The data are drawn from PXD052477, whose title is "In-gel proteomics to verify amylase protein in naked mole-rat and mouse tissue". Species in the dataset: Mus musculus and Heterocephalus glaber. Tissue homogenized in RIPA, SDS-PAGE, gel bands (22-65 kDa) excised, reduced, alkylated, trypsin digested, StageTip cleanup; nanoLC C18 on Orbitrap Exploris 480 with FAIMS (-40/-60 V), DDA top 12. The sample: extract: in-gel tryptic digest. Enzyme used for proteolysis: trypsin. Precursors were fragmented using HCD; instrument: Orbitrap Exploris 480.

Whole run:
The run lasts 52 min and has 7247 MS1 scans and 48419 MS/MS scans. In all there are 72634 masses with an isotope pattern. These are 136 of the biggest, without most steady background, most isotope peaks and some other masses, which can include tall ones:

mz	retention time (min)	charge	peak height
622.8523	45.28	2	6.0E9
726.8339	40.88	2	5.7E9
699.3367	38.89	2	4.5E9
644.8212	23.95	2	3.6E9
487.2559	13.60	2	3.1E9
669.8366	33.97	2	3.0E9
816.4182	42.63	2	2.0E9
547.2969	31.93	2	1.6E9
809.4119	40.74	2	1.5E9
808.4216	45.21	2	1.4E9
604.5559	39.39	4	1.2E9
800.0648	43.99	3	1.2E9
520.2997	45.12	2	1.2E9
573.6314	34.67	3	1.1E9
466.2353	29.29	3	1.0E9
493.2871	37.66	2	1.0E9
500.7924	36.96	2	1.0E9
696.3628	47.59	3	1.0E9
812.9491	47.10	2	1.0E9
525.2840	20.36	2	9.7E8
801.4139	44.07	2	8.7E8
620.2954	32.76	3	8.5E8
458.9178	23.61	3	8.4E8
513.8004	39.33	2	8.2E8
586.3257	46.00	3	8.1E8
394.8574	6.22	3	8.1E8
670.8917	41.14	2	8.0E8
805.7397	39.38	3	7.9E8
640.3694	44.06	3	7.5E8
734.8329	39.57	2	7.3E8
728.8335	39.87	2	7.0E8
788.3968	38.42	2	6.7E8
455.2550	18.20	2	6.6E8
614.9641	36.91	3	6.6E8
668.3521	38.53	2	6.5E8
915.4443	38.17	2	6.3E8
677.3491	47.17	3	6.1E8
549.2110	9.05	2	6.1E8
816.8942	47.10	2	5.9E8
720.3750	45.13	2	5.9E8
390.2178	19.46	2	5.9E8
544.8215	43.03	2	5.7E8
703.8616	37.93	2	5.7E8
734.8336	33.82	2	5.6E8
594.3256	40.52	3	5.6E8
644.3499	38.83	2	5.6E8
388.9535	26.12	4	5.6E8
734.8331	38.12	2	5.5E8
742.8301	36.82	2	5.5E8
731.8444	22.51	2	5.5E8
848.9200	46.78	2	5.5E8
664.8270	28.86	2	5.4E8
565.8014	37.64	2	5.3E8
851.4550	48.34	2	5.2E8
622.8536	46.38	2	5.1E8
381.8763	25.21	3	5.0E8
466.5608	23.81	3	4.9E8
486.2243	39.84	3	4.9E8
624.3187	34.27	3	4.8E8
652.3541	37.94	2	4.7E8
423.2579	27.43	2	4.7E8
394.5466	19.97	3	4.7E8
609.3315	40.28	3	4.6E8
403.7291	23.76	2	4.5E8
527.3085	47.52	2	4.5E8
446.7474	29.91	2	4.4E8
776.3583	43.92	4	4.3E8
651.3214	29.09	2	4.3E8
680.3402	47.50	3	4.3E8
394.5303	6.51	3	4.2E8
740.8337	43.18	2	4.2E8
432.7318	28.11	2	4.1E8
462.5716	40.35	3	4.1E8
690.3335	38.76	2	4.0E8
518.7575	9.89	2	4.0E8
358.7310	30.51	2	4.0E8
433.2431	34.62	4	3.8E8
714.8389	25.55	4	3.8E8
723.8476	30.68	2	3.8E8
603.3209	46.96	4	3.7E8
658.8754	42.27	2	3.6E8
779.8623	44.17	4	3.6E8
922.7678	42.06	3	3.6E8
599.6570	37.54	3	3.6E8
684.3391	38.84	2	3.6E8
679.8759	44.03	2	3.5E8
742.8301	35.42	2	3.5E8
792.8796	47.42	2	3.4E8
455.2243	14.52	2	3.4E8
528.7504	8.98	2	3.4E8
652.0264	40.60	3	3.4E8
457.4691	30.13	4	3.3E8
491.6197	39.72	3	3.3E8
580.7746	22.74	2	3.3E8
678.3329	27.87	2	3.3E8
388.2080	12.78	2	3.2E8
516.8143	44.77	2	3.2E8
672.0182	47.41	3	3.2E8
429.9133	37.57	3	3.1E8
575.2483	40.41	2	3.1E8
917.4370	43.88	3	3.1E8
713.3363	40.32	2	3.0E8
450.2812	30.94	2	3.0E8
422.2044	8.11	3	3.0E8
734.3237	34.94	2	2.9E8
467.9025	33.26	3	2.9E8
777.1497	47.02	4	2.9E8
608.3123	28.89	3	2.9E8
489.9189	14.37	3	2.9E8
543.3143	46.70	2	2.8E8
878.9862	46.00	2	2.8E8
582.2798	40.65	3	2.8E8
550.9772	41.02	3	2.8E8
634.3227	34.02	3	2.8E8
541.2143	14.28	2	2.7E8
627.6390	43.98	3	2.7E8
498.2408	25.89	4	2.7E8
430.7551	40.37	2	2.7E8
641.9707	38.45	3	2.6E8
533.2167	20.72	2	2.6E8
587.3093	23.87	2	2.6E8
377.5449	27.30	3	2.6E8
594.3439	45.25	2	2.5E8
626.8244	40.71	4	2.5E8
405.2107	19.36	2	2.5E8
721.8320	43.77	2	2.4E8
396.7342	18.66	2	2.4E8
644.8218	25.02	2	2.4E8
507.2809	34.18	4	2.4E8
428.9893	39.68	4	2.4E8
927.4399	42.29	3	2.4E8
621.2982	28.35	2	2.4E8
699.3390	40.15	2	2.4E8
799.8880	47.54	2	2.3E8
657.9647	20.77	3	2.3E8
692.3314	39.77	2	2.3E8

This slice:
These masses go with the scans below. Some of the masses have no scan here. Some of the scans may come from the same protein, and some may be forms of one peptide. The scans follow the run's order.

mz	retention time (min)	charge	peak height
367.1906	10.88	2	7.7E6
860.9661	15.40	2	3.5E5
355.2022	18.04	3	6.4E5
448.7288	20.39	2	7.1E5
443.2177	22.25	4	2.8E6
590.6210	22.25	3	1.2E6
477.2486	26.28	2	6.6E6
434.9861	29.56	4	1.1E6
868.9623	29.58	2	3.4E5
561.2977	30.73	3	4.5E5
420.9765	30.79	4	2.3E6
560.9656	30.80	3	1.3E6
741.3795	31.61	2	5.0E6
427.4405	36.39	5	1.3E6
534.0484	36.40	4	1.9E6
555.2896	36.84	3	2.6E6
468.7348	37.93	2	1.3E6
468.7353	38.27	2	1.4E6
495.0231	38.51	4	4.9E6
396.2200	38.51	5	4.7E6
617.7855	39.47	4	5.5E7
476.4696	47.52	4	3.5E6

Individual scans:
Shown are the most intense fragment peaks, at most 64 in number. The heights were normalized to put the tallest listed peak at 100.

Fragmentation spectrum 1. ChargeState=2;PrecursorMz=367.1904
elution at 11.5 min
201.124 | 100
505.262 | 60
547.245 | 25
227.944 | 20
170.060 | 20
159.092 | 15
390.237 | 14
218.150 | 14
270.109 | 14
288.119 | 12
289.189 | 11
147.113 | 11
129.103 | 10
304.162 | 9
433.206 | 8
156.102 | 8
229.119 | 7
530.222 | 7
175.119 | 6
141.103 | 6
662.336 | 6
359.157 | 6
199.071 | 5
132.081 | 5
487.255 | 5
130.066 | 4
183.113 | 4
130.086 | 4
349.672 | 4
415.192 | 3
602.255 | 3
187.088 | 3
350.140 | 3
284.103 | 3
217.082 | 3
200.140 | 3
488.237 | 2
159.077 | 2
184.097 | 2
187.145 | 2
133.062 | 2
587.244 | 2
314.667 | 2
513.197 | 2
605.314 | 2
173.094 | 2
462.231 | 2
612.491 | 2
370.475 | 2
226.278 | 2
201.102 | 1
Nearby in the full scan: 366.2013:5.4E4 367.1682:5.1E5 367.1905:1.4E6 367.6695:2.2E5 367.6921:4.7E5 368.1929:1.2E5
Candidates:
1. DIDTAAK (90%)
Source protein: ATP synthase F(0) complex subunit C1, mitochondrial (Atp5mc1, Q9CR84, Mus musculus) (or a close relative)
Fragment annotation: y1-18 129.103 | y1-17 130.086 | y1 147.113 | internal TA 173.094 | internal DT-18 199.071 | y2-18 200.140 | a2 201.124 | internal DT 217.082 | y2 218.150 | b2 229.119 | internal DTA-18 270.109 | internal DTA 288.119 | y3 289.189 | internal DTAA 359.157 | y4 390.237 | y5-18 487.255 | y5-17 488.237 | y5 505.262

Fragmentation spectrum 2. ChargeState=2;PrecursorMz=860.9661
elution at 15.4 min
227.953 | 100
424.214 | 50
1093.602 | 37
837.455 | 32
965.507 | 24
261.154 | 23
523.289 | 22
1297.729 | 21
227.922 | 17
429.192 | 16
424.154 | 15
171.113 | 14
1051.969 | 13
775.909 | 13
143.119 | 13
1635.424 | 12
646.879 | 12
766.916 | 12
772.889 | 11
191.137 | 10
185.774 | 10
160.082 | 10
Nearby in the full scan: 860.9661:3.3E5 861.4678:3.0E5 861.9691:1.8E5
Candidates:
1. AVEEAKKQGGTVVYGGK (99%)
Source protein: Alpha-aminoadipic semialdehyde dehydrogenase (Aldh7a1, Q9DBF1, Mus musculus)
Fragment annotation: a2 143.119 | b2 171.113 | y3 261.154 | y4 424.214 | b4 429.192 | y5 523.289 | y13(2+) 646.879 | y15-18(2+) 766.916 | y15(2+) 775.909 | y9 837.455 | y10 965.507 | y11 1093.602 | b13 1297.729

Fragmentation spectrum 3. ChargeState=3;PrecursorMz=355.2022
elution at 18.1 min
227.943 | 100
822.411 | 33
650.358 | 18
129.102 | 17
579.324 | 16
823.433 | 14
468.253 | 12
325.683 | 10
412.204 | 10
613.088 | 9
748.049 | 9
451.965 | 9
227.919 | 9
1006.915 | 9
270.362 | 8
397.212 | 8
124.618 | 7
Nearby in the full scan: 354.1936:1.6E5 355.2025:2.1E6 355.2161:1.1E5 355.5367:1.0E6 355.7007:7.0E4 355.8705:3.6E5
Candidates:
1. KIGDAFREK (99%)
Source protein: Alpha-aminoadipic semialdehyde dehydrogenase (Aldh7a1, Q9DBF1, Mus musculus)
Fragment annotation: y1-18 129.102 | y5(2+) 325.683 | b4-17 397.212 | y8(2+) 468.253 | y4 579.324 | y5 650.358 | y7 822.411

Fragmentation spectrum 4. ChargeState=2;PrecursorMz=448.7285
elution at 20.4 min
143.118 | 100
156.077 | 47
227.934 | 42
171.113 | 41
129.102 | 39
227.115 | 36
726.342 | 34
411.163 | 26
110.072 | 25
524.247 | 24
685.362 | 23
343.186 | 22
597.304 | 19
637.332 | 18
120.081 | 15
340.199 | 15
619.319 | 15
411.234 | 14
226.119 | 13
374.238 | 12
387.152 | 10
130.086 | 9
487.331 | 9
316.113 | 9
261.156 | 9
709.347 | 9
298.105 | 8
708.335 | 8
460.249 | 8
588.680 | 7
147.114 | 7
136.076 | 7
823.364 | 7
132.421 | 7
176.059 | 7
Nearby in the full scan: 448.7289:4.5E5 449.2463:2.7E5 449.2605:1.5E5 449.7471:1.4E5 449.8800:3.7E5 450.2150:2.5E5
Candidates:
1. AVEDAALAH (99%)
Source protein: MAP kinase-activated protein kinase 2 (Mapkapk2, P49138, Mus musculus)
Fragment annotation: immonium H 110.072 | a2 143.118 | y1 156.077 | b2 171.113 | y2 227.115 | internal EDA-18 298.105 | internal EDA 316.113 | y3 340.199 | internal EDAA 387.152 | y4 411.234 | y6 597.304 | y7-18 708.335 | y7 726.342

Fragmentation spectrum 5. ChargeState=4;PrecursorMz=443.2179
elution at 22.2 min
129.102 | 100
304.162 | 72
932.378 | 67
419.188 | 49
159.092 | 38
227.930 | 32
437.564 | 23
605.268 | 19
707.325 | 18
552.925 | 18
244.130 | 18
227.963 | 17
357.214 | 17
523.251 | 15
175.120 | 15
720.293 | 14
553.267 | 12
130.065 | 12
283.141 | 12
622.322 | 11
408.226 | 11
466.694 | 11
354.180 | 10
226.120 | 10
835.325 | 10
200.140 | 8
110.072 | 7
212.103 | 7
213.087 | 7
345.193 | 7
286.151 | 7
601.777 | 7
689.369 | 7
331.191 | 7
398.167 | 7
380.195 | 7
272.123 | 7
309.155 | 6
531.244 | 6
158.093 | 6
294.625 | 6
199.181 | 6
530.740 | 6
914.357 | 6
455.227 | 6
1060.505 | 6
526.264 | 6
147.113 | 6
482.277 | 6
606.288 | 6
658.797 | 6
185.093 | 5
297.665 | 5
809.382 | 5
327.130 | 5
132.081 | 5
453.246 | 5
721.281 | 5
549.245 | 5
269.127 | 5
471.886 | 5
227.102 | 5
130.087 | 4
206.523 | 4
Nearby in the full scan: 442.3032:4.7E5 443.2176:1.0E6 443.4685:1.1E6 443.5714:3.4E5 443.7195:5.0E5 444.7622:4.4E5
Candidates:
1. IKDPNAAKPDDWDER (99%)
Source protein: Calreticulin (CALR, A0A0N8ESM3, Heterocephalus glaber)
Fragment annotation: y1-17 158.093 | immonium W 159.092 | y1 175.120 | internal DP-28 185.093 | internal AK 200.140 | internal PN 212.103 | internal DP 213.087 | internal KD 244.130 | internal PNA 283.141 | y2-18 286.151 | y4-17(2+) 294.625 | y2 304.162 | internal DPN 327.130 | internal PNAA 354.180 | b3 357.214 | internal DPNA 398.167 | y3 419.188 | internal KDPN 455.227 | y7(2+) 466.694 | y12(3+) 471.886 | internal PNAAK 482.277 | y8(2+) 530.740 | y8(2+) M+1 531.244 | y14(3+) 552.925 | y10(2+) 601.777 | y4 605.268 | b6-17 622.322 | y11(2+) 658.797 | y12(2+) 707.325 | y5 720.293 | y6 835.325 | y7 932.378

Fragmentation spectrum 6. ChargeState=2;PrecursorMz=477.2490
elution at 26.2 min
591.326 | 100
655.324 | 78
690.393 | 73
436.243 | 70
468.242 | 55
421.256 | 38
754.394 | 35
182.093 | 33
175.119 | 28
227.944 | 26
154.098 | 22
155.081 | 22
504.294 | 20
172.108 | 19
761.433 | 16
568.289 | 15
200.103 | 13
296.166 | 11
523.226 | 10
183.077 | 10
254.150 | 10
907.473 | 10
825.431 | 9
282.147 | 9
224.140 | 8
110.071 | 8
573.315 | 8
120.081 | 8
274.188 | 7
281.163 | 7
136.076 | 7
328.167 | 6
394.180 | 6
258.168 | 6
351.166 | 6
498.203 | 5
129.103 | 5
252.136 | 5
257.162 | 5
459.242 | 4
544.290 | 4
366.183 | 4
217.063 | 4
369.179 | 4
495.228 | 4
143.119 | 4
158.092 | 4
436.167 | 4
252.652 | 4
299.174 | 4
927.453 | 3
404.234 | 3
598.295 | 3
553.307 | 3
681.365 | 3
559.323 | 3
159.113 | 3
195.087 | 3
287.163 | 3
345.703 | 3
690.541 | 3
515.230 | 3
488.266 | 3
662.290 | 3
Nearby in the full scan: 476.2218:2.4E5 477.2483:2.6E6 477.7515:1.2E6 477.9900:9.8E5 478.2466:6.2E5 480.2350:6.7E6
Candidates:
1. QAVSM[+15.9949]FVR (99%)
Source protein: Alpha-aminoadipic semialdehyde dehydrogenase (Aldh7a1, Q9DBF1, Mus musculus)
Fragment annotation: immonium F 120.081 | y1-17 158.092 | a2 172.108 | y1 175.119 | b2-18 182.093 | b2-17 183.077 | b2 200.103 | y2-17 257.162 | y2 274.188 | b3-18 281.163 | b3-17 282.147 | y5-64(2+) 296.166 | b3 299.174 | y5(2+) 328.167 | b4-17 369.179 | internal M[+15.9949]FV 394.180 | y3-17 404.234 | y3 421.256 | prec-18(2+) 468.242 | y4-64 504.294 | b5-18 515.230 | y4 568.289 | y5-64 591.326 | y5 655.324 | y6-64 690.393 | y6 754.394 | y7-64 761.433 | y7 825.431

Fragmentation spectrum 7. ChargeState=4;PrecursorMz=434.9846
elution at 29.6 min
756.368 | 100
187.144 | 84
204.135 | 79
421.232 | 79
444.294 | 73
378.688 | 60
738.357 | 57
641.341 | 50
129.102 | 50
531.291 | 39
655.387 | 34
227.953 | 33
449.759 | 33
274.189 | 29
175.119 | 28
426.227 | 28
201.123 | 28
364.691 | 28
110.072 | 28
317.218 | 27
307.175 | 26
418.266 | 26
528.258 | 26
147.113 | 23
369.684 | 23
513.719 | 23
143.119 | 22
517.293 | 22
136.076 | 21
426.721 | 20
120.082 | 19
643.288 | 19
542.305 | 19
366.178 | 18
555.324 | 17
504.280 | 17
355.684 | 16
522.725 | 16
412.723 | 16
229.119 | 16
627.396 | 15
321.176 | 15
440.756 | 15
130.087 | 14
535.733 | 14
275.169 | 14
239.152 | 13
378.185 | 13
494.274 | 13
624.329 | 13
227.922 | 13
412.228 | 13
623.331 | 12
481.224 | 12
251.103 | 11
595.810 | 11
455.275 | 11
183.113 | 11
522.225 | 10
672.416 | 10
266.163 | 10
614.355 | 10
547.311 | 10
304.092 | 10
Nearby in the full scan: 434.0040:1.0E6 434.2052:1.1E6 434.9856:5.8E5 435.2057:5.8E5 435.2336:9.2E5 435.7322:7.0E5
Candidates:
1. VRQASLKDYEETIGK (99%)
Source protein: Alpha-aminoadipic semialdehyde dehydrogenase (Aldh7a1, Q9DBF1, Mus musculus)
Fragment annotation: y1-18 129.102 | y1-17 130.087 | immonium Y 136.076 | y1 147.113 | y4-17(2+) 201.123 | y2 204.135 | b2-17 239.152 | y3 317.218 | y4 418.266 | b8-18(2+) 440.756 | b8(2+) 449.759 | b4 455.275 | b9(2+) 531.291 | b5 542.305 | y5 547.311 | b10(2+) 595.810 | a6 627.396 | b6 655.387

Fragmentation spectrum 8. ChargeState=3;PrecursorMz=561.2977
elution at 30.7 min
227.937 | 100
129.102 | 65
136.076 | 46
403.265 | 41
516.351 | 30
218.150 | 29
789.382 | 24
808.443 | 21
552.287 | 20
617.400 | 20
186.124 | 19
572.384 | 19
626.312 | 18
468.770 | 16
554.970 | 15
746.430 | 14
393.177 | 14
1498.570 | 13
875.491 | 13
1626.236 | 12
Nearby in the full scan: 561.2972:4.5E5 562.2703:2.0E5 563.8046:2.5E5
Candidates:
1. QASLKDYEETIGKAK picked at isotope +1 (85%)
Source protein: Alpha-aminoadipic semialdehyde dehydrogenase (Aldh7a1, Q9DBF1, Mus musculus)
Fragment annotation: y1-18 129.102 | immonium Y 136.076 | internal GK 186.124 | y2 218.150 | y4 403.265 | y5 516.351 | prec-18(3+) 554.970 | y6 617.400 | b6-17 626.312 | y7 746.430 | b7-17 789.382 | y8 875.491

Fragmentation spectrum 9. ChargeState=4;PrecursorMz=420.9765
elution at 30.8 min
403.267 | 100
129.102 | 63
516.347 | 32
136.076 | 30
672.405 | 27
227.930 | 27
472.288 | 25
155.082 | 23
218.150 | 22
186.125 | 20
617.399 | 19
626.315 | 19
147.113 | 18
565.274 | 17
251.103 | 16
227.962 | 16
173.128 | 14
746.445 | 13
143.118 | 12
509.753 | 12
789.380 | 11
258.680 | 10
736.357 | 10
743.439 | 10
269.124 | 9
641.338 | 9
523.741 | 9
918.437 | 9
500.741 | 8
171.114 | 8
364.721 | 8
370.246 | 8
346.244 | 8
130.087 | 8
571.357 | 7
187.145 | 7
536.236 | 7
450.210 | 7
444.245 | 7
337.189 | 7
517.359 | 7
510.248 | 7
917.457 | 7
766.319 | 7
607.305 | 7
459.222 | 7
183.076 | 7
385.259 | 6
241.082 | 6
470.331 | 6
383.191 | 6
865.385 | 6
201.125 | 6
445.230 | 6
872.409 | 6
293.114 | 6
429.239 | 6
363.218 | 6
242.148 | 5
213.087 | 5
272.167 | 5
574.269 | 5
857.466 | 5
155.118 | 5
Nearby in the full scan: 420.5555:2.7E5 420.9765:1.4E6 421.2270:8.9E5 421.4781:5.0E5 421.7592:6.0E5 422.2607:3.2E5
Candidates:
1. QASLKDYEETIGKAK (99%)
Source protein: Alpha-aminoadipic semialdehyde dehydrogenase (Aldh7a1, Q9DBF1, Mus musculus)
Fragment annotation: y1-18 129.102 | y1-17 130.087 | immonium Y 136.076 | y1 147.113 | b2-17 183.076 | internal GK 186.125 | y2-17 201.125 | y2 218.150 | y5(2+) 258.680 | b3-18 269.124 | internal YE 293.114 | y3 346.244 | y7-18(2+) 364.721 | internal IGKA 370.246 | b4-17 383.191 | y4 403.267 | y8-18(2+) 429.239 | internal SLKD 444.245 | b8-18(2+) 459.222 | y5 516.347 | b9-18(2+) 523.741 | internal KDYE 536.236 | b10-18(2+) 574.269 | y6 617.399 | b6-17 626.315 | y11(2+) 641.338 | y7 746.445 | b7-17 789.380 | y8-18 857.466
Probably co-isolated: VATVSLPR (2+, m/z 421.76): b2 171.114 | y3 385.259 | y4 472.288 | y5 571.357 | y6 672.405 | y7 743.439

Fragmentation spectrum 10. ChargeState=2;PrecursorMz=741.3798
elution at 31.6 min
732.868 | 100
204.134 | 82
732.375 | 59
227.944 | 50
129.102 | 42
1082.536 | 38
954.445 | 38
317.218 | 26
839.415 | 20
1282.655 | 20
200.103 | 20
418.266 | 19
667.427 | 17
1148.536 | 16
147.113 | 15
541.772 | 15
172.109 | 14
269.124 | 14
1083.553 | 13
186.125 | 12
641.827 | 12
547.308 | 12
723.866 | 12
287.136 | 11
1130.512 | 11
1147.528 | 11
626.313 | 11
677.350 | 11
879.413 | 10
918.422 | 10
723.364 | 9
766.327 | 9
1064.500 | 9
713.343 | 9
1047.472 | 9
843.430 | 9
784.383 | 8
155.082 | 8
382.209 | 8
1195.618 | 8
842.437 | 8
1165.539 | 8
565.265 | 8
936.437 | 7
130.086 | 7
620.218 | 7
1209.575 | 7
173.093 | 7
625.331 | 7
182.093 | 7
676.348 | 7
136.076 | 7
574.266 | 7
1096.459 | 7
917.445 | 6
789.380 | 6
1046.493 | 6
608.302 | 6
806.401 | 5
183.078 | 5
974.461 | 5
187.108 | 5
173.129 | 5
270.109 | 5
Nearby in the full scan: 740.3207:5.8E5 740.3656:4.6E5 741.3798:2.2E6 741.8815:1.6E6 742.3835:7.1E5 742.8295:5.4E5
Compared with scan 9, this peptide measures about 199.13 Da lighter. The peaks in common include scan 9's y1. Shifted by that mass, divided by the ion's charge: scan 9's y4 to 204.134 (y2 here), y5 to 317.218 (y3 here), y6 to 418.266 (y4 here), y7 to 547.308 (y5 here), y11(2+) to 541.772 (y9(2+) here).
Candidates:
1. QASLKDYEETIGK (99%)
Source protein: Alpha-aminoadipic semialdehyde dehydrogenase (Aldh7a1, Q9DBF1, Mus musculus)
Fragment annotation: y1-18 129.102 | y1-17 130.086 | immonium Y 136.076 | y1 147.113 | a2 172.109 | b2-18 182.093 | b2-17 183.078 | y2-18 186.125 | y2-17 187.108 | b2 200.103 | y2 204.134 | b3-18 269.124 | b3-17 270.109 | b3 287.136 | y3 317.218 | b4-18 382.209 | y4 418.266 | y9(2+) 541.772 | y5 547.308 | b10-18(2+) 574.266 | b6-18 625.331 | b6-17 626.313 | y11(2+) 641.827 | y6 676.348 | y12(2+) 677.350 | prec-18(2+) 732.375 | prec-17(2+) 732.868 | b7-17 789.380 | b7 806.401 | y7 839.415 | b8-18 917.445 | b8-17 918.422 | y8-18 936.437 | y8 954.445 | b9-17 1047.472 | b9 1064.500 | y9 1082.536 | b10-18 1147.528 | b10 1165.539 | y10 1195.618 | y11 1282.655

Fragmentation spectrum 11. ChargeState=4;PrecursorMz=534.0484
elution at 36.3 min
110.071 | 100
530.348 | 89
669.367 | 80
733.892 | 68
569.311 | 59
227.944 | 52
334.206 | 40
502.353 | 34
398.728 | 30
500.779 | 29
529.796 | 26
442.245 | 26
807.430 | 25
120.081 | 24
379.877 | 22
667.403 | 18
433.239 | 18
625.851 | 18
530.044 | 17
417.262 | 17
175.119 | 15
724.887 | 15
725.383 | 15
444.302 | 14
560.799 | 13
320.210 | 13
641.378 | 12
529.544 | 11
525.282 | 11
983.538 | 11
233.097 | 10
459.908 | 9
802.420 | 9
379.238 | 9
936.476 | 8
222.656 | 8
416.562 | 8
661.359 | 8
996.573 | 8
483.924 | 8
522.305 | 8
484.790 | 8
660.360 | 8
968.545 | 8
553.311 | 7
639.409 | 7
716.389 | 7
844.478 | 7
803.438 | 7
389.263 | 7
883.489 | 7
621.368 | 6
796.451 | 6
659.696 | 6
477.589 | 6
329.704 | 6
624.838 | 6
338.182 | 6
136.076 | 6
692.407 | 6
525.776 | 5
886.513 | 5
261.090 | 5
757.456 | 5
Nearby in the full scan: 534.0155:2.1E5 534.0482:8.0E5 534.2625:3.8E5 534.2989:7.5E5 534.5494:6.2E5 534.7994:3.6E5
Candidates:
1. RLFLHESIHNEVVDRLR (99%)
Source protein: Alpha-aminoadipic semialdehyde dehydrogenase (Aldh7a1, Q9DBF1, Mus musculus)
Fragment annotation: immonium H 110.071 | immonium F 120.081 | y1 175.119 | y3(2+) 222.656 | y5(2+) 329.704 | b5(2+) 334.206 | internal SIH 338.182 | y6(2+) 379.238 | y9(3+) 379.877 | a3 389.263 | b6(2+) 398.728 | b10(3+) 416.562 | b3 417.262 | b7-18(2+) 433.239 | b7(2+) 442.245 | y3 444.302 | y8(2+) 500.779 | a4 502.353 | prec-18(4+) 529.544 | prec-17(4+) 529.796 | prec-17(4+) M+1 530.044 | b4 530.348 | y9-17(2+) 560.799 | y9(2+) 569.311 | y10(2+) 625.851 | a5 639.409 | y5-17 641.378 | y16(3+) 659.696 | y11-18(2+) 660.360 | b5 667.403 | y11(2+) 669.367 | y12-18(2+) 724.887 | y12-17(2+) 725.383 | y12(2+) 733.892 | b6 796.451 | y13(2+) 802.420 | b7 883.489 | y7 886.513 | y8-17 983.538 | b8 996.573

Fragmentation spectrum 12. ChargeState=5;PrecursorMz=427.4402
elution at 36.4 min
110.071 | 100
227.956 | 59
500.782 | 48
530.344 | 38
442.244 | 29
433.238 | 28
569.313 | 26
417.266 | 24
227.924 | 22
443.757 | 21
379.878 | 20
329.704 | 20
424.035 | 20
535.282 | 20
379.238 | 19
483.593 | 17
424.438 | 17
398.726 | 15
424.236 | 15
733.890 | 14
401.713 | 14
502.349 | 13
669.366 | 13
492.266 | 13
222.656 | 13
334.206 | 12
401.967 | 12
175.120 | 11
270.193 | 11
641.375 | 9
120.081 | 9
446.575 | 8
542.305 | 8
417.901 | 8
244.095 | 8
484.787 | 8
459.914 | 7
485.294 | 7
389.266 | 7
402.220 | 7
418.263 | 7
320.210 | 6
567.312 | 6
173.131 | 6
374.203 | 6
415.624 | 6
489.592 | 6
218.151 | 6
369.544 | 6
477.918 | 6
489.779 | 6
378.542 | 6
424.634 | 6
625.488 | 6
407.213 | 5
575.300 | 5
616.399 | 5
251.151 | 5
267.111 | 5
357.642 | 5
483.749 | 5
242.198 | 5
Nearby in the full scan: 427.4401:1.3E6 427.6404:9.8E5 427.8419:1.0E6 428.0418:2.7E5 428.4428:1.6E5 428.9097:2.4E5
The same neutral mass as scan 11, in a different charge state and at about the same time. The peaks in common include scan 11's y3(2+), y5(2+), y6(2+), y8(2+), y9(2+), y9(3+), y11(2+) and y12(2+).
Candidates:
1. RLFLHESIHNEVVDRLR (99%)
Source protein: Alpha-aminoadipic semialdehyde dehydrogenase (Aldh7a1, Q9DBF1, Mus musculus)
Fragment annotation: immonium H 110.071 | immonium F 120.081 | y1 175.120 | y3(2+) 222.656 | a2 242.198 | internal NE 244.095 | internal LH 251.151 | internal HE 267.111 | b2 270.193 | y5(2+) 329.704 | b5(2+) 334.206 | b9(3+) 378.542 | y6(2+) 379.238 | y9(3+) 379.878 | a3 389.266 | b6(2+) 398.726 | b3 417.266 | prec-17(5+) 424.035 | prec-17(5+) M+1 424.236 | prec-17(5+) M+2 424.438 | b7-18(2+) 433.238 | b7(2+) 442.244 | y7(2+) 443.757 | y11(3+) 446.575 | y12(3+) 489.592 | b8-18(2+) 489.779 | y8-17(2+) 492.266 | y8(2+) 500.782 | a4 502.349 | b4 530.344 | y13(3+) 535.282 | y4-17 542.305 | b9(2+) 567.312 | y9(2+) 569.313 | y5-17 641.375 | y11(2+) 669.366 | y12(2+) 733.890

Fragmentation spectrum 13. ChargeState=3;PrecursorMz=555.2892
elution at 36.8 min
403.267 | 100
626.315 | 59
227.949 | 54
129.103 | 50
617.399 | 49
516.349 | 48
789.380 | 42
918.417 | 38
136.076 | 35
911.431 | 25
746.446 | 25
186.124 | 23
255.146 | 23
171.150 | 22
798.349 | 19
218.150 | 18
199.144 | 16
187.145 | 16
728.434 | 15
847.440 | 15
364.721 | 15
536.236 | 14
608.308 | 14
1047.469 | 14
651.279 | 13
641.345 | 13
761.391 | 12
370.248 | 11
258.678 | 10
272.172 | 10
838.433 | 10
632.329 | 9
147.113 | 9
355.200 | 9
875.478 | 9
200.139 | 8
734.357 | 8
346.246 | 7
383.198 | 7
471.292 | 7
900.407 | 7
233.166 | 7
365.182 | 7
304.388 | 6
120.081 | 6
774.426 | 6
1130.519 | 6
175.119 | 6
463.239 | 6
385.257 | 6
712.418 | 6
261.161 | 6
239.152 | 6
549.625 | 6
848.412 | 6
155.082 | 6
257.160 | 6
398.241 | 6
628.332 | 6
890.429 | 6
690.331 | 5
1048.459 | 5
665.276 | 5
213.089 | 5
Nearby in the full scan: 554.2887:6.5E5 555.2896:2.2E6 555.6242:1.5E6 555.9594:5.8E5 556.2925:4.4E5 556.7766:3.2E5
Against scan 9, the neutral mass is about 17.03 Da lighter. Recurring here: that scan's y2, y3, y4, y5, y5(2+), y6, y7 and y11(2+).
Candidates:
1. [-17.0265]-QASLKDYEETIGKAK (99%)
Source protein: Alpha-aminoadipic semialdehyde dehydrogenase (Aldh7a1, Q9DBF1, Mus musculus)
Fragment annotation: y1-18 129.103 | immonium Y 136.076 | y1 147.113 | a2 155.082 | internal GK 186.124 | y2-18 200.139 | y2 218.150 | internal GKA 257.160 | y5(2+) 258.678 | y3 346.246 | a4 355.200 | y7-18(2+) 364.721 | b4-18 365.182 | internal IGKA 370.248 | b4 383.198 | y4-18 385.257 | y4 403.267 | y5 516.349 | internal KDYE 536.236 | b6-18 608.308 | y6 617.399 | b6 626.315 | y11-18(2+) 632.329 | y11(2+) 641.345 | y7-18 728.434 | y7 746.446 | b7 789.380 | y8 875.478 | a8 890.429 | b8-18 900.407 | b8 918.417 | b9 1047.469 | b10-18 1130.519

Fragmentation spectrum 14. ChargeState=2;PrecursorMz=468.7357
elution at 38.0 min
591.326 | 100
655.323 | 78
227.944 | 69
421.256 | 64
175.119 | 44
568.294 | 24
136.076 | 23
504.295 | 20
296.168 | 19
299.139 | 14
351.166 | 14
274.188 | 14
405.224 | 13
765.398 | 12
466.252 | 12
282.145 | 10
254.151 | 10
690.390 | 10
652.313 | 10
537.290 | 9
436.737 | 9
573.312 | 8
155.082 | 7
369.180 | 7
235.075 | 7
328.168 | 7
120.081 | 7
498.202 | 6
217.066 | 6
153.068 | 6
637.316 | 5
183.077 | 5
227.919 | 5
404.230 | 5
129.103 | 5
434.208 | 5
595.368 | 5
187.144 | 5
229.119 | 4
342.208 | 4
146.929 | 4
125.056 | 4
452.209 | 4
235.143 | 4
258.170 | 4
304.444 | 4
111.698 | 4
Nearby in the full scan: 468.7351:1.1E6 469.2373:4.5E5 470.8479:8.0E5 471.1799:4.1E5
Relative to scan 6, this peptide measures about 17.03 Da lighter. Recurring here: that scan's y1, y2, y3, y4, y5 and y5(2+). Shifted by that mass: that scan's b2 to 183.077, b3 to 282.145.
Candidates:
1. [-17.0265]-QAVSM[+15.9949]FVR (99%)
Source protein: Alpha-aminoadipic semialdehyde dehydrogenase (Aldh7a1, Q9DBF1, Mus musculus)
Fragment annotation: immonium F 120.081 | a2 155.082 | y1 175.119 | b2 183.077 | internal SM[+15.9949]-18 217.066 | internal SM[+15.9949] 235.075 | a3 254.151 | y2 274.188 | b3 282.145 | y5-64(2+) 296.168 | y5(2+) 328.168 | b4-18 351.166 | b4 369.180 | y3-17 404.230 | y3 421.256 | prec-64(2+) 436.737 | b5-18 498.202 | y4-64 504.295 | y4 568.294 | y5-64 591.326 | y5-18 637.316 | y5 655.323 | y6-64 690.390

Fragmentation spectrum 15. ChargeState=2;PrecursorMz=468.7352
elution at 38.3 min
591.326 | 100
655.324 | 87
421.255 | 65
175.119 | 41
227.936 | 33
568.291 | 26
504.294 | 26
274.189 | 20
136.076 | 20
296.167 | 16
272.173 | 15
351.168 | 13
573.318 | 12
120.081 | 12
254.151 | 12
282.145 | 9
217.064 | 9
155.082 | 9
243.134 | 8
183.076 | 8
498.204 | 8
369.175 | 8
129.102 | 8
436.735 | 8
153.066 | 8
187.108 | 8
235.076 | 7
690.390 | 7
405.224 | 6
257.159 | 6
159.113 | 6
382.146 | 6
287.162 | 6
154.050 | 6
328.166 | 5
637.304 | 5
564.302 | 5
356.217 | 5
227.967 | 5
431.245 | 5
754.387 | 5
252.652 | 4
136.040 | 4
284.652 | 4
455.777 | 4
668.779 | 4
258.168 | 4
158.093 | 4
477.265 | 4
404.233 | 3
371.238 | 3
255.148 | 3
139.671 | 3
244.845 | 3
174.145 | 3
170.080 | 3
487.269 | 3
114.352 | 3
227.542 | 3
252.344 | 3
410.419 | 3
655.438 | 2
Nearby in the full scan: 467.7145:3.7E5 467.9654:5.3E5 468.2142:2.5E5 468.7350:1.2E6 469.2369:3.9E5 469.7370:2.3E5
Same precursor as scan 14 and at about the same time. The peaks in common include scan 14's b3, b4, y1, y2, y3, y4, y5 and y5(2+).
Candidates:
1. [-17.0265]-QAVSM[+15.9949]FVR (99%)
Source protein: Alpha-aminoadipic semialdehyde dehydrogenase (Aldh7a1, Q9DBF1, Mus musculus)
Fragment annotation: immonium F 120.081 | a2 155.082 | y1-17 158.093 | internal VS-28 159.113 | y1 175.119 | b2 183.076 | internal VS 187.108 | internal SM[+15.9949]-18 217.064 | internal SM[+15.9949] 235.076 | y4-64(2+) 252.652 | a3 254.151 | y2-17 257.159 | y2 274.189 | b3 282.145 | y4(2+) 284.652 | y5-64(2+) 296.167 | y5(2+) 328.166 | b4-18 351.168 | b4 369.175 | internal SM[+15.9949]F 382.146 | y3-17 404.233 | y3 421.255 | prec-64(2+) 436.735 | b5-18 498.204 | y4-64 504.294 | y4 568.291 | y5-64 591.326 | y5-18 637.304 | y5 655.324 | y6-64 690.390 | y6 754.387

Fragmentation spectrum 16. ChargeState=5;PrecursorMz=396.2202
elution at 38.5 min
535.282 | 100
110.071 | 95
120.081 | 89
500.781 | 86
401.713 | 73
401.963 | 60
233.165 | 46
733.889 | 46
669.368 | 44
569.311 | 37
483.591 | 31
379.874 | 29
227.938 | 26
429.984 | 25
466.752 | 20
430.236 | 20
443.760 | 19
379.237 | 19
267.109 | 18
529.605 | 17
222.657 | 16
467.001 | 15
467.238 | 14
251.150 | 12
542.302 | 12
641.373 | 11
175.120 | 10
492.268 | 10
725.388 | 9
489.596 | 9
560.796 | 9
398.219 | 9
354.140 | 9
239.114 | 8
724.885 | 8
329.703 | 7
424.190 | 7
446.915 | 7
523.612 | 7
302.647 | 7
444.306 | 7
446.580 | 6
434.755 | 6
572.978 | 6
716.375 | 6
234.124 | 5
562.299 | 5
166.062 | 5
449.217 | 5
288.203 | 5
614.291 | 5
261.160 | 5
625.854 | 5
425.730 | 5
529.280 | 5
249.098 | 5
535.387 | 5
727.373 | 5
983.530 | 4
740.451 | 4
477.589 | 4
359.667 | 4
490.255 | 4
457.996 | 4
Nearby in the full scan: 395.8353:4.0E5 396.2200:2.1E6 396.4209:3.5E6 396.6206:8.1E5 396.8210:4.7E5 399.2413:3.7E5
Relative to scan 11, the neutral mass is about 156.10 Da lighter. The peaks in common include scan 11's y5(2+), y6(2+), y8(2+), y9(2+), y9(3+), y10(2+), y11(2+) and y12(2+). Moved by the same mass: scan 11's b3 to 261.160 (b2 here), b7 to 727.373 (b6 here).
Candidates:
1. LFLHESIHNEVVDRLR (99%)
Source protein: Alpha-aminoadipic semialdehyde dehydrogenase (Aldh7a1, Q9DBF1, Mus musculus)
Fragment annotation: immonium H 110.071 | immonium F 120.081 | y1 175.120 | y3(2+) 222.657 | a2 233.165 | internal HE-28 239.114 | internal HE-18 249.098 | internal LH 251.150 | b2 261.160 | internal HE 267.109 | y2 288.203 | y5(2+) 329.703 | internal HES 354.140 | y6(2+) 379.237 | y9(3+) 379.874 | internal FLH 398.219 | y7-18(2+) 434.755 | y7(2+) 443.760 | y3 444.306 | y11(3+) 446.580 | y11(3+) M+1 446.915 | y12(3+) 489.596 | y8-17(2+) 492.268 | y8(2+) 500.781 | y13(3+) 535.282 | y4-17 542.302 | y9-17(2+) 560.796 | y9(2+) 569.311 | y14(3+) 572.978 | y10(2+) 625.854 | y5-17 641.373 | y11(2+) 669.368 | y12-18(2+) 724.885 | y12-18(2+) M+1 725.388 | b6 727.373 | y12(2+) 733.889 | y6-17 740.451 | y8-17 983.530

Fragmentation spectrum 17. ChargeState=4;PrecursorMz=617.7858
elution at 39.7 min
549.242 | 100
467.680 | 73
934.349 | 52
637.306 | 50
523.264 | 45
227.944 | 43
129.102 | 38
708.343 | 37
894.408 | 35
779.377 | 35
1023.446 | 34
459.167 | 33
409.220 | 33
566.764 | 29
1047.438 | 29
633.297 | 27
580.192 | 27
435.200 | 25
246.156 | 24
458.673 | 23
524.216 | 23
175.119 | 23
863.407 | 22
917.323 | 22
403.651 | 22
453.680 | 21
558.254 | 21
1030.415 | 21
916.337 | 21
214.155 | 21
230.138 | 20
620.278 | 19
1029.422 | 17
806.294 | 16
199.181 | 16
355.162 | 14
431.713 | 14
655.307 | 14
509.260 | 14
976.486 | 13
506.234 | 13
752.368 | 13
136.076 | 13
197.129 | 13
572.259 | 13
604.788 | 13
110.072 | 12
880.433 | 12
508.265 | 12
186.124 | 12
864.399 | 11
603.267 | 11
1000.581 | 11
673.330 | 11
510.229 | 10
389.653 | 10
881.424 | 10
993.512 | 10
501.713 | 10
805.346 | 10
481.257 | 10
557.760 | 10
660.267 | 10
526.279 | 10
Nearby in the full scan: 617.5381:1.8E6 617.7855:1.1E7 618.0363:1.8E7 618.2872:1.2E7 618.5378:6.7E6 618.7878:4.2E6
Candidates: no peptide assigned

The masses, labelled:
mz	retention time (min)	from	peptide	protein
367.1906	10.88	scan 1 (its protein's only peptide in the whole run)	DIDTAAK	Atp5mc1 (or a close relative) (rests on one peptide)
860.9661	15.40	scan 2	AVEEAKKQGGTVVYGGK	Aldh7a1
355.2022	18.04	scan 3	KIGDAFREK	Aldh7a1
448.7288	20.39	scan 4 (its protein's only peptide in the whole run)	AVEDAALAH	Mapkapk2 (rests on one peptide)
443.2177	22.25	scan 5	IKDPNAAKPDDWDER	CALR
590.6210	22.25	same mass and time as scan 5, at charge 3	IKDPNAAKPDDWDER	CALR
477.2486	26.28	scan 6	QAVSM[+15.9949]FVR	Aldh7a1
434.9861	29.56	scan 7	VRQASLKDYEETIGK	Aldh7a1
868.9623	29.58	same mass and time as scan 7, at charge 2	VRQASLKDYEETIGK	Aldh7a1
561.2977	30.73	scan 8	QASLKDYEETIGKAK picked at isotope +1	Aldh7a1
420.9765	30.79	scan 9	QASLKDYEETIGKAK	Aldh7a1
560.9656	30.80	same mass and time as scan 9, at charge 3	QASLKDYEETIGKAK	Aldh7a1
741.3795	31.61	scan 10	QASLKDYEETIGK	Aldh7a1
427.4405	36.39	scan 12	RLFLHESIHNEVVDRLR	Aldh7a1
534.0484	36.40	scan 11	RLFLHESIHNEVVDRLR	Aldh7a1
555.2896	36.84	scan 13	[-17.0265]-QASLKDYEETIGKAK	Aldh7a1
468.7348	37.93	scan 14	[-17.0265]-QAVSM[+15.9949]FVR	Aldh7a1
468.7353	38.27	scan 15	[-17.0265]-QAVSM[+15.9949]FVR	Aldh7a1
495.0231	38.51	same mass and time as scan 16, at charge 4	LFLHESIHNEVVDRLR	Aldh7a1
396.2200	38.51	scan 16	LFLHESIHNEVVDRLR	Aldh7a1
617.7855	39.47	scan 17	no label	-
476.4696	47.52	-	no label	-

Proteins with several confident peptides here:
- Scans 2, 3, 6, 7, 8, 9, 10, 11, 12, 13, 14, 15 and 16: 8 peptides of Alpha-aminoadipic semialdehyde dehydrogenase (Aldh7a1, Q9DBF1, Mus musculus). These scans cover residues 80-96, 116-124, 335-351 and 376-400 of its 539 residues.